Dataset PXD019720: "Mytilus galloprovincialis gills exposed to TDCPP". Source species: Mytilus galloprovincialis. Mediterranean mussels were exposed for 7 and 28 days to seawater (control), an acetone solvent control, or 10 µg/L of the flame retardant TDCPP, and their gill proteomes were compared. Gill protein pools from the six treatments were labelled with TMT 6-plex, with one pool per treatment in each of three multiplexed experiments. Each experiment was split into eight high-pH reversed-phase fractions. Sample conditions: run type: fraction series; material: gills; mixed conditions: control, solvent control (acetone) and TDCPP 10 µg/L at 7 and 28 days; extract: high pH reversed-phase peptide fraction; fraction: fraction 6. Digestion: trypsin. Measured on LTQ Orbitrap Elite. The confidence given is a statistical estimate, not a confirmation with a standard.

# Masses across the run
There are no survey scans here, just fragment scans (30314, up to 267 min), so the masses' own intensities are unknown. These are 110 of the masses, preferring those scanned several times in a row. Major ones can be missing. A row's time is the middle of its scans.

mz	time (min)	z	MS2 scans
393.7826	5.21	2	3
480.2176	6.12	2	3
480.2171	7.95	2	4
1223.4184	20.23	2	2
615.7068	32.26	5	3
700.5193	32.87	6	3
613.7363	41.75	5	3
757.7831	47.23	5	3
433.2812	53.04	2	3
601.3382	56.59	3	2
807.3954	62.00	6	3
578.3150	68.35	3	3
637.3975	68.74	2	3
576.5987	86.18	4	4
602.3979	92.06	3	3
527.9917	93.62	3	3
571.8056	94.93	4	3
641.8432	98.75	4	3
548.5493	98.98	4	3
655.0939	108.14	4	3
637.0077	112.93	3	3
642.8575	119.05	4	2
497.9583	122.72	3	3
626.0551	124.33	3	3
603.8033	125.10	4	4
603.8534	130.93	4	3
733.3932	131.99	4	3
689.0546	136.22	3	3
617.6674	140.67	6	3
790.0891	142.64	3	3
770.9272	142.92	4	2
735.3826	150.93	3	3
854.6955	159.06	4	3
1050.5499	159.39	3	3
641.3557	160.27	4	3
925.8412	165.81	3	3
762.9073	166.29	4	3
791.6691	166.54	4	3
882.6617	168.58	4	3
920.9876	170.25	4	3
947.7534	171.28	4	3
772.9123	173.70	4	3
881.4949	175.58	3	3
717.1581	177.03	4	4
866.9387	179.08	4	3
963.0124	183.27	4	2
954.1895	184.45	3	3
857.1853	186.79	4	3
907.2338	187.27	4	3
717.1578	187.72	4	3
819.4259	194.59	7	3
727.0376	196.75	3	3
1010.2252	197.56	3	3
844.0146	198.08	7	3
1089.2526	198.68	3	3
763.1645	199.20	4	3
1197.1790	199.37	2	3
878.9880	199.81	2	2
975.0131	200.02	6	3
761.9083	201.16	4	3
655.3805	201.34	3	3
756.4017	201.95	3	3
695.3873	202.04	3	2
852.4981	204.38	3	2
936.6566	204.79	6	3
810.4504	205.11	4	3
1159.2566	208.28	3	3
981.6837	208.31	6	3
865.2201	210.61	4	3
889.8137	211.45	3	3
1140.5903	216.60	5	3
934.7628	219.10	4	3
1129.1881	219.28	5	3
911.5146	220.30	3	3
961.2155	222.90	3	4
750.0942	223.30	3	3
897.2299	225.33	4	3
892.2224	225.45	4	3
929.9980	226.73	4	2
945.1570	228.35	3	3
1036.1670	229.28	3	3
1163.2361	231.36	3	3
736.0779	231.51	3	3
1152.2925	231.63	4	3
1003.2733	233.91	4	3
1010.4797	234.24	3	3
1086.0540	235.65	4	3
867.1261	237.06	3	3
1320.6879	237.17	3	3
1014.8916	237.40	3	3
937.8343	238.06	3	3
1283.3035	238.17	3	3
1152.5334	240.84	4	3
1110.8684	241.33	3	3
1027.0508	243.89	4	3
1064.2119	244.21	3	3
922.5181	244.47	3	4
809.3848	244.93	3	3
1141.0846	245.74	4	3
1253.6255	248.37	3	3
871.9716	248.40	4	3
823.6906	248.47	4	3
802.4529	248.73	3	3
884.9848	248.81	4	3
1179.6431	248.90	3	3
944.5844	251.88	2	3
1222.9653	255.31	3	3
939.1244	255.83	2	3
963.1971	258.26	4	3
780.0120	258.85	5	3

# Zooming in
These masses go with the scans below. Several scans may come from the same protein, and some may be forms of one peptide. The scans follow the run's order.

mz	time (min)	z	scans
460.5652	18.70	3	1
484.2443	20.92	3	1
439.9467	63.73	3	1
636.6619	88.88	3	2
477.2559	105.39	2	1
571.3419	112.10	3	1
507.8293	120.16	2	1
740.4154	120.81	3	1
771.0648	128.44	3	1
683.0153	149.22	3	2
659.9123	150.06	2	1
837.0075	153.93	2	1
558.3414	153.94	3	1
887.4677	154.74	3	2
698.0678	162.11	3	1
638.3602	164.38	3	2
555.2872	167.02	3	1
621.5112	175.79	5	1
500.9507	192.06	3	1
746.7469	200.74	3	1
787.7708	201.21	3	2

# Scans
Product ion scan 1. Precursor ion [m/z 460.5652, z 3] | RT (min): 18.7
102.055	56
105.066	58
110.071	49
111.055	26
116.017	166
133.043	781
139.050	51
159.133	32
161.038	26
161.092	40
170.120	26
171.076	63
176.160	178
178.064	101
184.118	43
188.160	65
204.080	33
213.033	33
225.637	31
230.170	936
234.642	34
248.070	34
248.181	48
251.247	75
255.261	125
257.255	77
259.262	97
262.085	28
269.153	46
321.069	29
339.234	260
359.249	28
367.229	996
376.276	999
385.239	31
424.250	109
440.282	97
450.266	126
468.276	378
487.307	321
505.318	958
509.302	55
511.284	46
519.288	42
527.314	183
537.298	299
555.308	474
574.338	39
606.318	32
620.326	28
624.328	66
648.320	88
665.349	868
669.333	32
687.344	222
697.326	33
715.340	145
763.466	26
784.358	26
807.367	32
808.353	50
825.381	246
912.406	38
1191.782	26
Fragment matches: 376.28 -> y1+; 505.32 -> y2+; 665.35 -> y3+; 825.38 -> y4+; 912.41 -> y5+; 367.23 -> b1+; 184.12 -> b1++; 468.28 -> b2+; 234.64 -> b2++; 555.31 -> b3+; 715.34 -> b4+; 359.25 -> y1-NH3+; 487.31 -> y2-H2O+; 648.32 -> y3-NH3+; 807.37 -> y4-H2O+; 808.35 -> y4-NH3+; 450.27 -> b2-H2O+; 225.64 -> b2-H2O++; 537.30 -> b3-H2O+; 269.15 -> b3-H2O++; 697.33 -> b4-H2O+; 339.23 -> a1+; 440.28 -> a2+; 527.31 -> a3+; 687.34 -> a4+; 248.07 -> internal SC(cam); 321.07 -> internal C(cam)C(cam); 102.06 -> E immonium; 110.07 -> H immonium; 133.04 -> C(cam) immonium; 230.17 -> cleaved tag
Best candidate: (tmt)-HTSC(cam)C(cam)EK(tmt) (prob. 99%)

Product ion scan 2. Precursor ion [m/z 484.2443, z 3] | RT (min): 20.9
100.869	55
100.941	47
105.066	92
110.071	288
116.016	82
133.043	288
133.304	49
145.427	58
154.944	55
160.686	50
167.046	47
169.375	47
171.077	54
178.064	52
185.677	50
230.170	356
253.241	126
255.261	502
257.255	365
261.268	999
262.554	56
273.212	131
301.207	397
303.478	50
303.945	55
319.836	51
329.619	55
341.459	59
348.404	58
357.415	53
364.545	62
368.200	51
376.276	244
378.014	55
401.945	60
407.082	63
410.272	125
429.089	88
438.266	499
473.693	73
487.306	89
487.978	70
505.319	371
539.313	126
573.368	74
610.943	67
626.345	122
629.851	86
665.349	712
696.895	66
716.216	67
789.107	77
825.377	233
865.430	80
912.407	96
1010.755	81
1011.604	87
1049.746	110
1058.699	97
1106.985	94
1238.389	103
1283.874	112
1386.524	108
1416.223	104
Relative to scan 1, the neutral mass is about 71.04 Da heavier. The peaks in common include scan 1's y1+, y2+, y3+, y4+ and y5+. Shifted by that mass: that scan's b1+ to 438.27 (b2+ here), b2+ to 539.31 (b3+ here), b3+ to 626.35 (b4+ here).
Fragment matches: 376.28 -> y1+; 505.32 -> y2+; 665.35 -> y3+; 825.38 -> y4+; 912.41 -> y5+; 301.21 -> b1+; 438.27 -> b2+; 539.31 -> b3+; 626.35 -> b4+; 487.31 -> y2-H2O+; 273.21 -> a1+; 410.27 -> a2+; 110.07 -> H immonium; 133.04 -> C(cam) immonium; 230.17 -> cleaved tag
Best candidate: (tmt)-AHTSC(cam)C(cam)EK(tmt) (prob. 99%)

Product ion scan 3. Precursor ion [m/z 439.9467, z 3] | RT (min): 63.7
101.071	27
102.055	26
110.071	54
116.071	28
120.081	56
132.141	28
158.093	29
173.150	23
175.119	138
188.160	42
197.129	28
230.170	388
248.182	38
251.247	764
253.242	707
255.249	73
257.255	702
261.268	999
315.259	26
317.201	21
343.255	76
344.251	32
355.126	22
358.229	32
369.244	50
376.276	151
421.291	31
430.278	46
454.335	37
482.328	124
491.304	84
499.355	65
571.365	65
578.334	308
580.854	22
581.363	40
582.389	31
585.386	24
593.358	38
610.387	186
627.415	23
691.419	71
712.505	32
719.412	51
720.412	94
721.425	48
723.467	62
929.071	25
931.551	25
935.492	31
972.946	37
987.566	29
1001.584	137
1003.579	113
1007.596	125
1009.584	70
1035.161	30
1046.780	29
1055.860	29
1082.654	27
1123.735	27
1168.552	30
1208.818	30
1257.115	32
Fragment matches: 376.28 -> y1+; 491.30 -> y2+; 578.33 -> y3+; 691.42 -> y4+; 499.36 -> b2+; 627.42 -> b3+; 482.33 -> b2-NH3+; 610.39 -> b3-NH3+; 723.47 -> b4-NH3+; 101.07 -> Q immonium; 230.17 -> cleaved tag
Best candidate: (tmt)-RLQISDK(tmt) (prob. 80%)

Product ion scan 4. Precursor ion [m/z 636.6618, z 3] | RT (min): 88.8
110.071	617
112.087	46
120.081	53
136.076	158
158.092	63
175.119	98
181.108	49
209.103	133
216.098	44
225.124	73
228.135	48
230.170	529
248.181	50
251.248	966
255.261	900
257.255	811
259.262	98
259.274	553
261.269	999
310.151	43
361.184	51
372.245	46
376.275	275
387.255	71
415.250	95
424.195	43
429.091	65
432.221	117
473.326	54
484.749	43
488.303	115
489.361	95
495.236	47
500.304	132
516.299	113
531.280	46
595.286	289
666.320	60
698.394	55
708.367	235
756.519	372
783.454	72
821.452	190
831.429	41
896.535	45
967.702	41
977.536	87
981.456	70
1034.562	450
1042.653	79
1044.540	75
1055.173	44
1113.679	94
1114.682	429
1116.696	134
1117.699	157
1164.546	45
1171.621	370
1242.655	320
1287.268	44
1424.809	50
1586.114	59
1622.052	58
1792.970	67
Fragment matches: 175.12 -> y1+; 361.18 -> y3+; 432.22 -> y4+; 595.29 -> y5+; 708.37 -> y6+; 821.45 -> y7+; 977.54 -> y9+; 1034.56 -> y10+; 1171.62 -> y11+; 1242.66 -> y12+; 666.32 -> b6+; 158.09 -> y1-NH3+; 225.12 -> b2-H2O+; 310.15 -> internal TAH; 424.20 -> internal NTAH; 110.07 -> H immonium; 112.09 -> R-NH3 immonium; 136.08 -> Y immonium
Best candidate: (ac)-SLNTAHAHGGVLIYAGER (prob. 99%)

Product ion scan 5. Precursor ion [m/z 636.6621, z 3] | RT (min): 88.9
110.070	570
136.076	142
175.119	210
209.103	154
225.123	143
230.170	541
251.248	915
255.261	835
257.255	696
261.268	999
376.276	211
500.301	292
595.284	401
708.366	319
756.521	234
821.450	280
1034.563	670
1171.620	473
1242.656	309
The same precursor as scan 4 and at about the same time. Recurring here: scan 4's y1+, y5+, y6+, y7+, y10+, y11+ and y12+.
Fragment matches: 175.12 -> y1+; 595.28 -> y5+; 708.37 -> y6+; 821.45 -> y7+; 1034.56 -> y10+; 1171.62 -> y11+; 1242.66 -> y12+; 225.12 -> b2-H2O+; 209.10 -> internal AH; 110.07 -> H immonium; 136.08 -> Y immonium
Best candidate: (ac)-SLNTAHAHGGVLIYAGER (prob. 90%)

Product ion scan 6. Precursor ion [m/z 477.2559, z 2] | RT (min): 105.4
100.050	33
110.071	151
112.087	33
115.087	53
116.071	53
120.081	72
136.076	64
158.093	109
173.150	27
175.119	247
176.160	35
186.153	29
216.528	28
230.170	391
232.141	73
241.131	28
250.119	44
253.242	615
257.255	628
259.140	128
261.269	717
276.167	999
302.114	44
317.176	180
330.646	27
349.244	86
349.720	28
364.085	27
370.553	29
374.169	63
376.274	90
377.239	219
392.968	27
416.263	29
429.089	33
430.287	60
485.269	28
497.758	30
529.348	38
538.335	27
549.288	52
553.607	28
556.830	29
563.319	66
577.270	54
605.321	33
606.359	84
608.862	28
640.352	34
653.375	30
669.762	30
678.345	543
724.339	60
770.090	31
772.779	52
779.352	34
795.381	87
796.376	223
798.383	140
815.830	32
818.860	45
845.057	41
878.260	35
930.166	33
Fragment matches: nothing assigned
Best candidate: unidentified

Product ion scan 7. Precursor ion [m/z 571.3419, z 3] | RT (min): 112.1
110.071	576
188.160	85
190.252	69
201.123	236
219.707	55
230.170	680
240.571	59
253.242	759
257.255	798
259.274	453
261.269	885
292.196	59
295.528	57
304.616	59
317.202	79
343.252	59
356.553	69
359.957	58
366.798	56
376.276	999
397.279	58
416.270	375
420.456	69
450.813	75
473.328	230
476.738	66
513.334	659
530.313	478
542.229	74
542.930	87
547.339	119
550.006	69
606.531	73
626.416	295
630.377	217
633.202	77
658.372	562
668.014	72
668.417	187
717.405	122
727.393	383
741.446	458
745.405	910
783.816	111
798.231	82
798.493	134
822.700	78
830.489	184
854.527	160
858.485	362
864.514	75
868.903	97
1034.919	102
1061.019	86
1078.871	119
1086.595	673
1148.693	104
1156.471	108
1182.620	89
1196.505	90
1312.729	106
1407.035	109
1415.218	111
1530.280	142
Fragment matches: 376.28 -> y1+; 513.33 -> y2+; 626.42 -> y3+; 741.45 -> y4+; 854.53 -> y5+; 317.20 -> b1+; 416.27 -> b2+; 530.31 -> b3+; 658.37 -> b4+; 745.41 -> b5+; 858.49 -> b6+; 1086.60 -> b8+; 727.39 -> b5-H2O+; 630.38 -> a4+; 717.41 -> a5+; 830.49 -> a6+; 201.12 -> internal SL; 110.07 -> H immonium; 230.17 -> cleaved tag
Best candidate: (tmt)-SVNQSLLDLHK(tmt) (prob. 99%)

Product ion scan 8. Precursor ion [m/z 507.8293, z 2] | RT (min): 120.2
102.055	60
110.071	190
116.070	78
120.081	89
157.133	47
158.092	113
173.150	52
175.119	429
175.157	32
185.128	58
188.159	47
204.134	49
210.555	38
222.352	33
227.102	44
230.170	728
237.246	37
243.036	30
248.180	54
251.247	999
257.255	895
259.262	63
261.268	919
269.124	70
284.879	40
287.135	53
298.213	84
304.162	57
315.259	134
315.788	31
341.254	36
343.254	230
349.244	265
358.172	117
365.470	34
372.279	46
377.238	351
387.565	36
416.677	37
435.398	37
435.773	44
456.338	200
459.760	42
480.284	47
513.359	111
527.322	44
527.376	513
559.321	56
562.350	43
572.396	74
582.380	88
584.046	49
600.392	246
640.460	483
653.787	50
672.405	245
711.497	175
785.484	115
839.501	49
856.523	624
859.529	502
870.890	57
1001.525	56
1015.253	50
Fragment matches: 175.12 -> y1+; 304.16 -> y2+; 559.32 -> y5+; 672.41 -> y6+; 343.25 -> b1+; 456.34 -> b2+; 527.38 -> b3+; 640.46 -> b4+; 711.50 -> b5+; 158.09 -> y1-NH3+; 287.14 -> y2-NH3+; 358.17 -> y3-NH3+; 315.26 -> a1+; 298.21 -> internal LAL; 102.06 -> E immonium; 230.17 -> cleaved tag
Best candidate: (tmt)-LLALAER (prob. 85%)

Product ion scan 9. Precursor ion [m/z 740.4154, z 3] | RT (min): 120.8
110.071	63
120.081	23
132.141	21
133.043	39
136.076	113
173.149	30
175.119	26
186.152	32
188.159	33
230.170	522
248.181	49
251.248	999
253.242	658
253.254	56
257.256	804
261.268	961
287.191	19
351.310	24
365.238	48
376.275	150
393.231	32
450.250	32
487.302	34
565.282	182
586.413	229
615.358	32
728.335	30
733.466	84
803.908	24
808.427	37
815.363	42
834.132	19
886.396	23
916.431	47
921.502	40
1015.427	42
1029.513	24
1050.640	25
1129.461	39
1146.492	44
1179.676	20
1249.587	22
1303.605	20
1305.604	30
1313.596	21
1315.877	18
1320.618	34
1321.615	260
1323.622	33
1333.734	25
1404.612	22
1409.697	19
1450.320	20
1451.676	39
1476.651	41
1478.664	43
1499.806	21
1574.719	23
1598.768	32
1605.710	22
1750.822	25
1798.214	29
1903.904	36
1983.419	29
Fragment matches: 376.28 -> y1+; 586.41 -> y3+; 733.47 -> y4+; 393.23 -> b1+; 450.25 -> b2+; 565.28 -> b3+; 728.34 -> b4+; 815.36 -> b5+; 886.40 -> b6+; 808.43 -> b11-H2O++; 365.24 -> a1+; 120.08 -> F immonium; 136.08 -> Y immonium; 230.17 -> cleaved tag
Best candidate: (tmt)-YGDYSAEGGK(tmt)FPIK(tmt) (prob. 90%)

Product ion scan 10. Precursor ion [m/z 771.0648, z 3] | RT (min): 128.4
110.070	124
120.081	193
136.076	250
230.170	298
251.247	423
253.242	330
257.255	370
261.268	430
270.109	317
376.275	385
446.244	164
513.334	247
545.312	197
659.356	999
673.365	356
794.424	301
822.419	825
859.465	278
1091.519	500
Fragment matches: 376.28 -> y1+; 513.33 -> y2+; 673.37 -> y3+; 859.47 -> y5+; 446.24 -> b2+; 545.31 -> b3+; 659.36 -> b4+; 822.42 -> b5+; 1091.52 -> b8+; 794.42 -> a5+; 270.11 -> internal PGD; 110.07 -> H immonium; 120.08 -> F immonium; 136.08 -> Y immonium; 230.17 -> cleaved tag
Best candidate: (tmt)-ESVNYPGDFTLSVC(cam)HK(tmt) (prob. 99%)

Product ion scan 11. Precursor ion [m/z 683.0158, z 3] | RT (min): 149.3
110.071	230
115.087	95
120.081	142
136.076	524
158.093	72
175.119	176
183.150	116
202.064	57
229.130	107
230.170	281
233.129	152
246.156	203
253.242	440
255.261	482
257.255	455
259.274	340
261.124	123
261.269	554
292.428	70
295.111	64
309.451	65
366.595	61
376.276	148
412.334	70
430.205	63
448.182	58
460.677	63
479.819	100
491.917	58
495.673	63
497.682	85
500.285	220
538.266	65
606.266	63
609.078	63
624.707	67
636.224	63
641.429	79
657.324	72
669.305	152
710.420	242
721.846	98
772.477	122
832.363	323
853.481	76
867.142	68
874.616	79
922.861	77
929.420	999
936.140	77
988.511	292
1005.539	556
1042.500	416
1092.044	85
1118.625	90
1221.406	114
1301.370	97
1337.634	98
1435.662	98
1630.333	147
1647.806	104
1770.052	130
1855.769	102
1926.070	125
Fragment matches: 175.12 -> y1+; 246.16 -> y2+; 538.27 -> y4+; 669.31 -> y5+; 832.36 -> y6+; 929.42 -> y7+; 1042.50 -> y8+; 1005.54 -> b6+; 1118.63 -> b7+; 158.09 -> y1-NH3+; 229.13 -> y2-NH3+; 261.12 -> y4-NH3++; 500.29 -> b2-NH3+; 710.42 -> b4-NH3+; 988.51 -> b6-NH3+; 295.11 -> internal YM; 136.08 -> Y immonium; 230.17 -> cleaved tag
Best candidate: (tmt)-MRPLYDIPYMYEAR (prob. 99%)

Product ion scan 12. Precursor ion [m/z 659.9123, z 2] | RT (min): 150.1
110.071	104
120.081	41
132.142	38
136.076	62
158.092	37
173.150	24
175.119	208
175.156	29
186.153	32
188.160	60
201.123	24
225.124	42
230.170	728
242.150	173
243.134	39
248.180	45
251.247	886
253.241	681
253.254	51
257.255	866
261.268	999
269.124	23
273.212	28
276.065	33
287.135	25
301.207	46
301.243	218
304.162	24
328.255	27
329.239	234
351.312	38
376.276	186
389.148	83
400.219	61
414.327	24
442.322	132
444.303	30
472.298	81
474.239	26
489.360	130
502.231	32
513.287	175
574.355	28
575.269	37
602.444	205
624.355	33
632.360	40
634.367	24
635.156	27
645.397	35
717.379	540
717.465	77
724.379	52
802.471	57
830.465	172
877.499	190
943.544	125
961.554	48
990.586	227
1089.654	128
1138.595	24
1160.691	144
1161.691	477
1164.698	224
Fragment matches: 376.28 -> y1+; 489.36 -> y2+; 602.44 -> y3+; 717.47 -> y4+; 877.50 -> y5+; 990.59 -> y6+; 329.24 -> b1+; 442.32 -> b2+; 717.38 -> b4+; 830.47 -> b5+; 943.54 -> b6+; 301.24 -> a1+; 414.33 -> a2+; 574.36 -> a3+; 802.47 -> a5+; 389.15 -> internal LC(cam)D; 502.23 -> internal LC(cam)DI; 230.17 -> cleaved tag
Best candidate: (tmt)-VLC(cam)DILK(tmt) (prob. 99%)

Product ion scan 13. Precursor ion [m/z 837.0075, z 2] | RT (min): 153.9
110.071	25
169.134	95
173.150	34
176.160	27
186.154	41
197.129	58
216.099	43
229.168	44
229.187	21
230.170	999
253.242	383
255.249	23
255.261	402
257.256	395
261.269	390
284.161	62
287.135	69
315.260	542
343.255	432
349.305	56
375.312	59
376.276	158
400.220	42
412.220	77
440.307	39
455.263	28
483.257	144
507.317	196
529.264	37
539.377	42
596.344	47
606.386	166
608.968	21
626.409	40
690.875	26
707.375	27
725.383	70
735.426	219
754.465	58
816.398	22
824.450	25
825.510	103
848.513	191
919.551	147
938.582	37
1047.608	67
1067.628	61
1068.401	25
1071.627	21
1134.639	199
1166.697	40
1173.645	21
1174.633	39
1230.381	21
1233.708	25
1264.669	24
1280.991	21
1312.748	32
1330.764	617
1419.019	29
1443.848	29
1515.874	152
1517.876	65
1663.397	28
Fragment matches: 376.28 -> y1+; 507.32 -> y2+; 606.39 -> y3+; 735.43 -> y4+; 848.51 -> y5+; 919.55 -> y6+; 1047.61 -> y7+; 1134.64 -> y8+; 1233.71 -> y9+; 1330.76 -> y10+; 343.26 -> b1+; 440.31 -> b2+; 539.38 -> b3+; 626.41 -> b4+; 754.47 -> b5+; 825.51 -> b6+; 938.58 -> b7+; 1067.63 -> b8+; 1166.70 -> b9+; 1312.75 -> y10-H2O+; 315.26 -> a1+; 169.13 -> internal PV-CO; 197.13 -> internal PV; 216.10 -> internal SQ; 284.16 -> internal PVS; 287.14 -> internal SQA; 400.22 -> internal SQAI; 412.22 -> internal PVSQ; 483.26 -> internal PVSQA; 596.34 -> internal PVSQAI; 230.17 -> cleaved tag
Best candidate: (tmt)-IPVSQAIEVMK(tmt) (prob. 99%)

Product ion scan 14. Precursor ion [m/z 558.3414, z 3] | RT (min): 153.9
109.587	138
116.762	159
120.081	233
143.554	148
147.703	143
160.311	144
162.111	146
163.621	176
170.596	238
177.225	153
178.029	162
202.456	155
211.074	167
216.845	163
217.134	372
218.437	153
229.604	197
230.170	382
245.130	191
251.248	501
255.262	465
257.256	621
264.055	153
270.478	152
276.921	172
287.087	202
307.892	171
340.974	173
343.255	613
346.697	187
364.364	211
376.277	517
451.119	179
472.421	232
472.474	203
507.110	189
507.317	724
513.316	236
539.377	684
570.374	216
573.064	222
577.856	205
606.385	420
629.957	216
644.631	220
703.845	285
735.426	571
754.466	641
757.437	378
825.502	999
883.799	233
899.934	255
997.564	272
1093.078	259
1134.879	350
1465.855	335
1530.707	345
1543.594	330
The same neutral mass as scan 13, at another charge and at about the same time. Shared peaks include that scan's b1+, b3+, b5+, b6+, y1+, y2+, y3+ and y4+.
Fragment matches: 376.28 -> y1+; 507.32 -> y2+; 606.39 -> y3+; 735.43 -> y4+; 343.26 -> b1+; 539.38 -> b3+; 754.47 -> b5+; 825.50 -> b6+; 230.17 -> cleaved tag
Best candidate: (tmt)-IPVSQAIEVMK(tmt) (prob. 99%)

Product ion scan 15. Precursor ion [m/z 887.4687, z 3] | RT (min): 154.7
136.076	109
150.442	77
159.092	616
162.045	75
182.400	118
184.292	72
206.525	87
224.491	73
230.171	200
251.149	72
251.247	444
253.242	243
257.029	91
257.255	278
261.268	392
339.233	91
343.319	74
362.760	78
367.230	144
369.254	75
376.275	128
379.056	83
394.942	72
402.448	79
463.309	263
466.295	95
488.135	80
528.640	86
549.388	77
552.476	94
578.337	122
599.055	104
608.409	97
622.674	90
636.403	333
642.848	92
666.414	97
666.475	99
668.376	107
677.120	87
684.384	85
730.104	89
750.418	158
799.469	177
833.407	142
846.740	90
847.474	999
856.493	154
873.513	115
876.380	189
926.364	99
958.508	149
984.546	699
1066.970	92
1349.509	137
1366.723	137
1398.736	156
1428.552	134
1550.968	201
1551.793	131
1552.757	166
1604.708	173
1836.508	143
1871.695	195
Fragment matches: 376.28 -> y1+; 463.31 -> y2+; 578.34 -> y3+; 750.42 -> y5+; 847.47 -> y6+; 367.23 -> b1+; 466.30 -> b2+; 636.40 -> b4+; 799.47 -> b5+; 856.49 -> b6+; 984.55 -> b7+; 1398.74 -> b10+; 958.51 -> y7-NH3+; 339.23 -> a1+; 608.41 -> a4+; 136.08 -> Y immonium; 159.09 -> W immonium; 230.17 -> cleaved tag
Best candidate: (tmt)-HVGIYGQWIDTWQPTADSK(tmt) (prob. 99%)

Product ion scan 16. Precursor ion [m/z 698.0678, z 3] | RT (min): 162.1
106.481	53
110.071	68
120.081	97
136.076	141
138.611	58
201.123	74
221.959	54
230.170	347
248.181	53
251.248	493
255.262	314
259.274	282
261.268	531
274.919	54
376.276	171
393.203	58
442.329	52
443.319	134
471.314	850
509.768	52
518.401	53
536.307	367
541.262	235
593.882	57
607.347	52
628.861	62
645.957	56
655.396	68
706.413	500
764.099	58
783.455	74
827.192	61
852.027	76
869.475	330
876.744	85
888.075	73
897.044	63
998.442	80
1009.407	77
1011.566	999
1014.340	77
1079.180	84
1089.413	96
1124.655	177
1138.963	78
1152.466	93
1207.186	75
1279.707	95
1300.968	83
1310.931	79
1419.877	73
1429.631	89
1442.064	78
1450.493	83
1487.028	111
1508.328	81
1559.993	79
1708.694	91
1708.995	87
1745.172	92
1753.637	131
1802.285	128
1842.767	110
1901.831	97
Fragment matches: 376.28 -> y1+; 536.31 -> y2+; 706.41 -> y4+; 869.48 -> y5+; 471.31 -> b2+; 655.40 -> b4+; 783.46 -> b5+; 1011.57 -> b7+; 1124.66 -> b8+; 443.32 -> a2+; 541.26 -> internal PSQLD; 136.08 -> Y immonium; 230.17 -> cleaved tag
Best candidate: (ac)-AK(tmt)PSQLDLVYGLC(cam)K(tmt) (prob. 99%)

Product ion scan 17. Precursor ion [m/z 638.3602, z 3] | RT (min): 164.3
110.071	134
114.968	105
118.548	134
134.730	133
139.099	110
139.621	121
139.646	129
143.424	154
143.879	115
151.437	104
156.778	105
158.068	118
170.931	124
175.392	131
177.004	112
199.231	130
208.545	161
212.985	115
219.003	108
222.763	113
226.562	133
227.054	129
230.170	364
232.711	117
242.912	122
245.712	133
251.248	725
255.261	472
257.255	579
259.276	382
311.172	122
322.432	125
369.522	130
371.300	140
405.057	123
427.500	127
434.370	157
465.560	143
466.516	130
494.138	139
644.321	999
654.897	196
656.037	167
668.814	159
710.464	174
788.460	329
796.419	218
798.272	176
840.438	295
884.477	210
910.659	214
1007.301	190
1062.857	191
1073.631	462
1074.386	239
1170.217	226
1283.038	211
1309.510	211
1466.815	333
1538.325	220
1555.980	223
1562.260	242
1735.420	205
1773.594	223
Fragment matches: 788.46 -> y7+; 1073.63 -> y10+; 644.32 -> b4+; 840.44 -> b6+; 230.17 -> cleaved tag
Best candidate: (tmt)-DQGNPVLTAITQATVR (prob. 60%)

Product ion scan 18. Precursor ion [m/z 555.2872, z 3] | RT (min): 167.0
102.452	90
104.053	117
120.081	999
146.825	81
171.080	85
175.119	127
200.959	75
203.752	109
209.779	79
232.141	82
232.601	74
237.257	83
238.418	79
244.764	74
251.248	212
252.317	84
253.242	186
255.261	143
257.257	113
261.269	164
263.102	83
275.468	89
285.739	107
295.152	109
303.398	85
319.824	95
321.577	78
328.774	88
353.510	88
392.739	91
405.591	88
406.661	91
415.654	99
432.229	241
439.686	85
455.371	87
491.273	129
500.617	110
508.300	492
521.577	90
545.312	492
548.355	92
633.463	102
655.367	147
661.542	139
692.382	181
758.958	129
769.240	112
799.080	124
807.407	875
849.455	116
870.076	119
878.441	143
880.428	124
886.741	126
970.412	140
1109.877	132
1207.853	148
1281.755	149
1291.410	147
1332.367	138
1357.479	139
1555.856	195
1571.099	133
Fragment matches: 175.12 -> y1+; 508.30 -> y4+; 655.37 -> y5+; 432.23 -> b2+; 545.31 -> b3+; 692.38 -> b4+; 807.41 -> b5+; 878.44 -> b6+; 295.15 -> y2-NH3+; 491.27 -> y4-NH3+; 263.10 -> internal FD; 104.05 -> M immonium; 120.08 -> F immonium
Best candidate: (tmt)-SDIFDAMFPVHR (prob. 99%)

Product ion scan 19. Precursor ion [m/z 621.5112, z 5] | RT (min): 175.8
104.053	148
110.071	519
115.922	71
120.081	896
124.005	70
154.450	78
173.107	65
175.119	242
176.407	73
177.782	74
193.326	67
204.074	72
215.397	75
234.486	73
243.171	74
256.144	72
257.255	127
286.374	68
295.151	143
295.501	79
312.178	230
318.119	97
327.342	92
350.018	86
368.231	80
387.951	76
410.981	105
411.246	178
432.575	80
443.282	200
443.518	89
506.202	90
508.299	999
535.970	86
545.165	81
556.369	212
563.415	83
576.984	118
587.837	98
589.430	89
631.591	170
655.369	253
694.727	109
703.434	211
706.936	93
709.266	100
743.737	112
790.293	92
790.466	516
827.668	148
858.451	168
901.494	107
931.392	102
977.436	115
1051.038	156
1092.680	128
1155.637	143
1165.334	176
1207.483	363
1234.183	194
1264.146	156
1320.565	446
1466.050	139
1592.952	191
Against scan 18, the neutral mass is about 1439.68 Da heavier. Shared peaks include that scan's y1+, y4+ and y5+.
Fragment matches: 175.12 -> y1+; 312.18 -> y2+; 411.25 -> y3+; 508.30 -> y4+; 655.37 -> y5+; 443.28 -> b2+; 556.37 -> b3+; 703.43 -> b4+; 790.47 -> b5+; 1155.64 -> b8+; 295.15 -> y2-NH3+; 104.05 -> M immonium; 110.07 -> H immonium; 120.08 -> F immonium
Best candidate: (tmt)-NVLFSHLDDNERSDIFDAMFPVHR (prob. 90%)

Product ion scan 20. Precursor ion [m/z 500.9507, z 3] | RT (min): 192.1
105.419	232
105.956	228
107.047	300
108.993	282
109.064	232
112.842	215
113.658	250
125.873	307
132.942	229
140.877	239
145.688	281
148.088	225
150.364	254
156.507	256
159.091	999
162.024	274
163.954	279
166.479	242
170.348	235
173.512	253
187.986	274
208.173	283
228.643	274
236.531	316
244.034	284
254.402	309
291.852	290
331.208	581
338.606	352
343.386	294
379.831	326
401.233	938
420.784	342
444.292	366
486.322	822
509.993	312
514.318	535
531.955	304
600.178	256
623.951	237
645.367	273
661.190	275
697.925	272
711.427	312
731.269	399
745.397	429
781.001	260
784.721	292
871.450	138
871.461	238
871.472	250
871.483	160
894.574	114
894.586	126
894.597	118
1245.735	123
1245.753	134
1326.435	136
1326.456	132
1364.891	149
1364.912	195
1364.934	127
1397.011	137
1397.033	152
Fragment matches: 331.21 -> y3+; 444.29 -> y4+; 745.40 -> y6+; 401.23 -> b2+; 514.32 -> b3+; 871.47 -> b6+; 486.32 -> a3+; 159.09 -> W immonium
Best candidate: (tmt)-GNILEDWLVGR (prob. 99%)

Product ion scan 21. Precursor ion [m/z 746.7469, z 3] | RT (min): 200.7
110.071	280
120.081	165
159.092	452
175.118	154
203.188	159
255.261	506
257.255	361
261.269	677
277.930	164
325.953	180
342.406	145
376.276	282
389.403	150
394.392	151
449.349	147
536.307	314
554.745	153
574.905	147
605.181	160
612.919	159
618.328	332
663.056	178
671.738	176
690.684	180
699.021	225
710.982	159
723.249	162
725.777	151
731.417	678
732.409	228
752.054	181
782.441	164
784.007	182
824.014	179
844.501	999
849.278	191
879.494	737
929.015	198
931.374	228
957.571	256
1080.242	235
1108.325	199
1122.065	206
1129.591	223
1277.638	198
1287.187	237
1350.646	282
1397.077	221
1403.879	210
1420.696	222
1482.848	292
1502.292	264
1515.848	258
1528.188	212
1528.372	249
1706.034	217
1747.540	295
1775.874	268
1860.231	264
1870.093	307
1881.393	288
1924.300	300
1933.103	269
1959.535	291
Fragment matches: 376.28 -> y1+; 536.31 -> y2+; 782.44 -> y4+; 879.49 -> y5+; 618.33 -> b4+; 731.42 -> b5+; 844.50 -> b6+; 957.57 -> b7+; 120.08 -> F immonium; 159.09 -> W immonium
Best candidate: (tmt)-ETTGILLWSEPFVC(cam)K(tmt) (prob. 99%)

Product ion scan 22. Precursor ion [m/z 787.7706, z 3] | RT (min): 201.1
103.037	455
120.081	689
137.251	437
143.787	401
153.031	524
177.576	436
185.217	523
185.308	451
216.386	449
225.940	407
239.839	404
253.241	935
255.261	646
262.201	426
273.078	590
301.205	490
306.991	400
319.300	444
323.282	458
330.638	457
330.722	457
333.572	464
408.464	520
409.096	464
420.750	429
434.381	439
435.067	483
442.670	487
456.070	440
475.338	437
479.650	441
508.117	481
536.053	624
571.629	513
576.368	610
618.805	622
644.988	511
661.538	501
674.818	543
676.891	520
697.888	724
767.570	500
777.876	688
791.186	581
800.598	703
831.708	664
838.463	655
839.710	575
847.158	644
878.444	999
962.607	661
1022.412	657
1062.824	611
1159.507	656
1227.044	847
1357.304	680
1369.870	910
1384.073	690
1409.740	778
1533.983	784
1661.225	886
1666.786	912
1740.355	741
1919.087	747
Fragment matches: nothing assigned
Best candidate: no reliable match

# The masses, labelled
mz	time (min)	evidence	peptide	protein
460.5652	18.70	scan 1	(tmt)-HTSC(cam)C(cam)EK(tmt)	Fibrinogen C-terminal domain-containing protein (A0A8B6HQ85)
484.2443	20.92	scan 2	(tmt)-AHTSC(cam)C(cam)EK(tmt)	Fibrinogen C-terminal domain-containing protein (A0A8B6HQ85)
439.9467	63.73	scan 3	(tmt)-RLQISDK(tmt) (uncertain)	Atlastin (A0A8B6CTY3), if the peptide is right
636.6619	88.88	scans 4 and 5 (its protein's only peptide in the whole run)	(ac)-SLNTAHAHGGVLIYAGER	GRAM domain-containing protein (A0A8B6DKA1) (rests on one peptide)
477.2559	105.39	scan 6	unknown	-
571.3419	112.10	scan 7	(tmt)-SVNQSLLDLHK(tmt)	Ferritin (A0A8B6BFV8)
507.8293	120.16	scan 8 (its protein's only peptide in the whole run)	(tmt)-LLALAER	beta-N-acetylhexosaminidase (A0A8B6CBL7) (rests on one peptide)
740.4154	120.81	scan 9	(tmt)-YGDYSAEGGK(tmt)FPIK(tmt)	Tyrosine-protein kinase (A0A8B6C3T8)
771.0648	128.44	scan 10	(tmt)-ESVNYPGDFTLSVC(cam)HK(tmt)	Tyrosine-protein kinase (A0A8B6C3T8)
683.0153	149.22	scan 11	(tmt)-MRPLYDIPYMYEAR	Staphylococcal nuclease domain-containing protein 1 (A0A8B6CGD1)
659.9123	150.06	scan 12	(tmt)-VLC(cam)DILK(tmt)	Engulfment and cell motility protein 1 (A0A8B6HTE6)
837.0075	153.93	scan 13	(tmt)-IPVSQAIEVMK(tmt)	Guanine nucleotide-binding protein subunit gamma (A0A8B6FG57)
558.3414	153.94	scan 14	(tmt)-IPVSQAIEVMK(tmt)	Guanine nucleotide-binding protein subunit gamma (A0A8B6FG57)
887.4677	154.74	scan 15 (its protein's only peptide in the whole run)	(tmt)-HVGIYGQWIDTWQPTADSK(tmt)	Uncharacterized protein (A0A8B6GDQ0) (rests on one peptide)
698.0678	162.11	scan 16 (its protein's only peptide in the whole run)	(ac)-AK(tmt)PSQLDLVYGLC(cam)K(tmt)	Signal transducer and activator of transcription 5B (A0A8B6D8H4) (rests on one peptide)
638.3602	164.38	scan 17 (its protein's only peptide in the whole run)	(tmt)-DQGNPVLTAITQATVR (uncertain)	Protocadherin 4 fat (A0A3L5TS44), if the peptide is right (rests on one peptide)
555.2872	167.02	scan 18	(tmt)-SDIFDAMFPVHR	cAMP-dependent protein kinase regulator (A0A8B6DWN7)
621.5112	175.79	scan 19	(tmt)-NVLFSHLDDNERSDIFDAMFPVHR	cAMP-dependent protein kinase regulator (A0A8B6DWN7)
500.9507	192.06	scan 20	(tmt)-GNILEDWLVGR	Lamin-B receptor (A0A8B6E3K1)
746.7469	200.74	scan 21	(tmt)-ETTGILLWSEPFVC(cam)K(tmt)	Atlastin (A0A8B6CTY3)
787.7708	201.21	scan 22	unknown	-

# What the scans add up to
- Scans 1 and 2: 2 peptides of Fibrinogen C-terminal domain-containing protein (MGAL_10B030264, A0A8B6HQ85). These scans cover residues 47-54 of its 288 residues.
- Scans 9 and 10: 2 peptides of Tyrosine-protein kinase (MGAL_10B051733, A0A8B6C3T8). These scans cover residues 109-124 and 341-354 of its 451 residues.
- Scans 18 and 19: 2 peptides of cAMP-dependent protein kinase regulator (MGAL_10B005773, A0A8B6DWN7). These scans cover residues 207-230 of its 453 residues.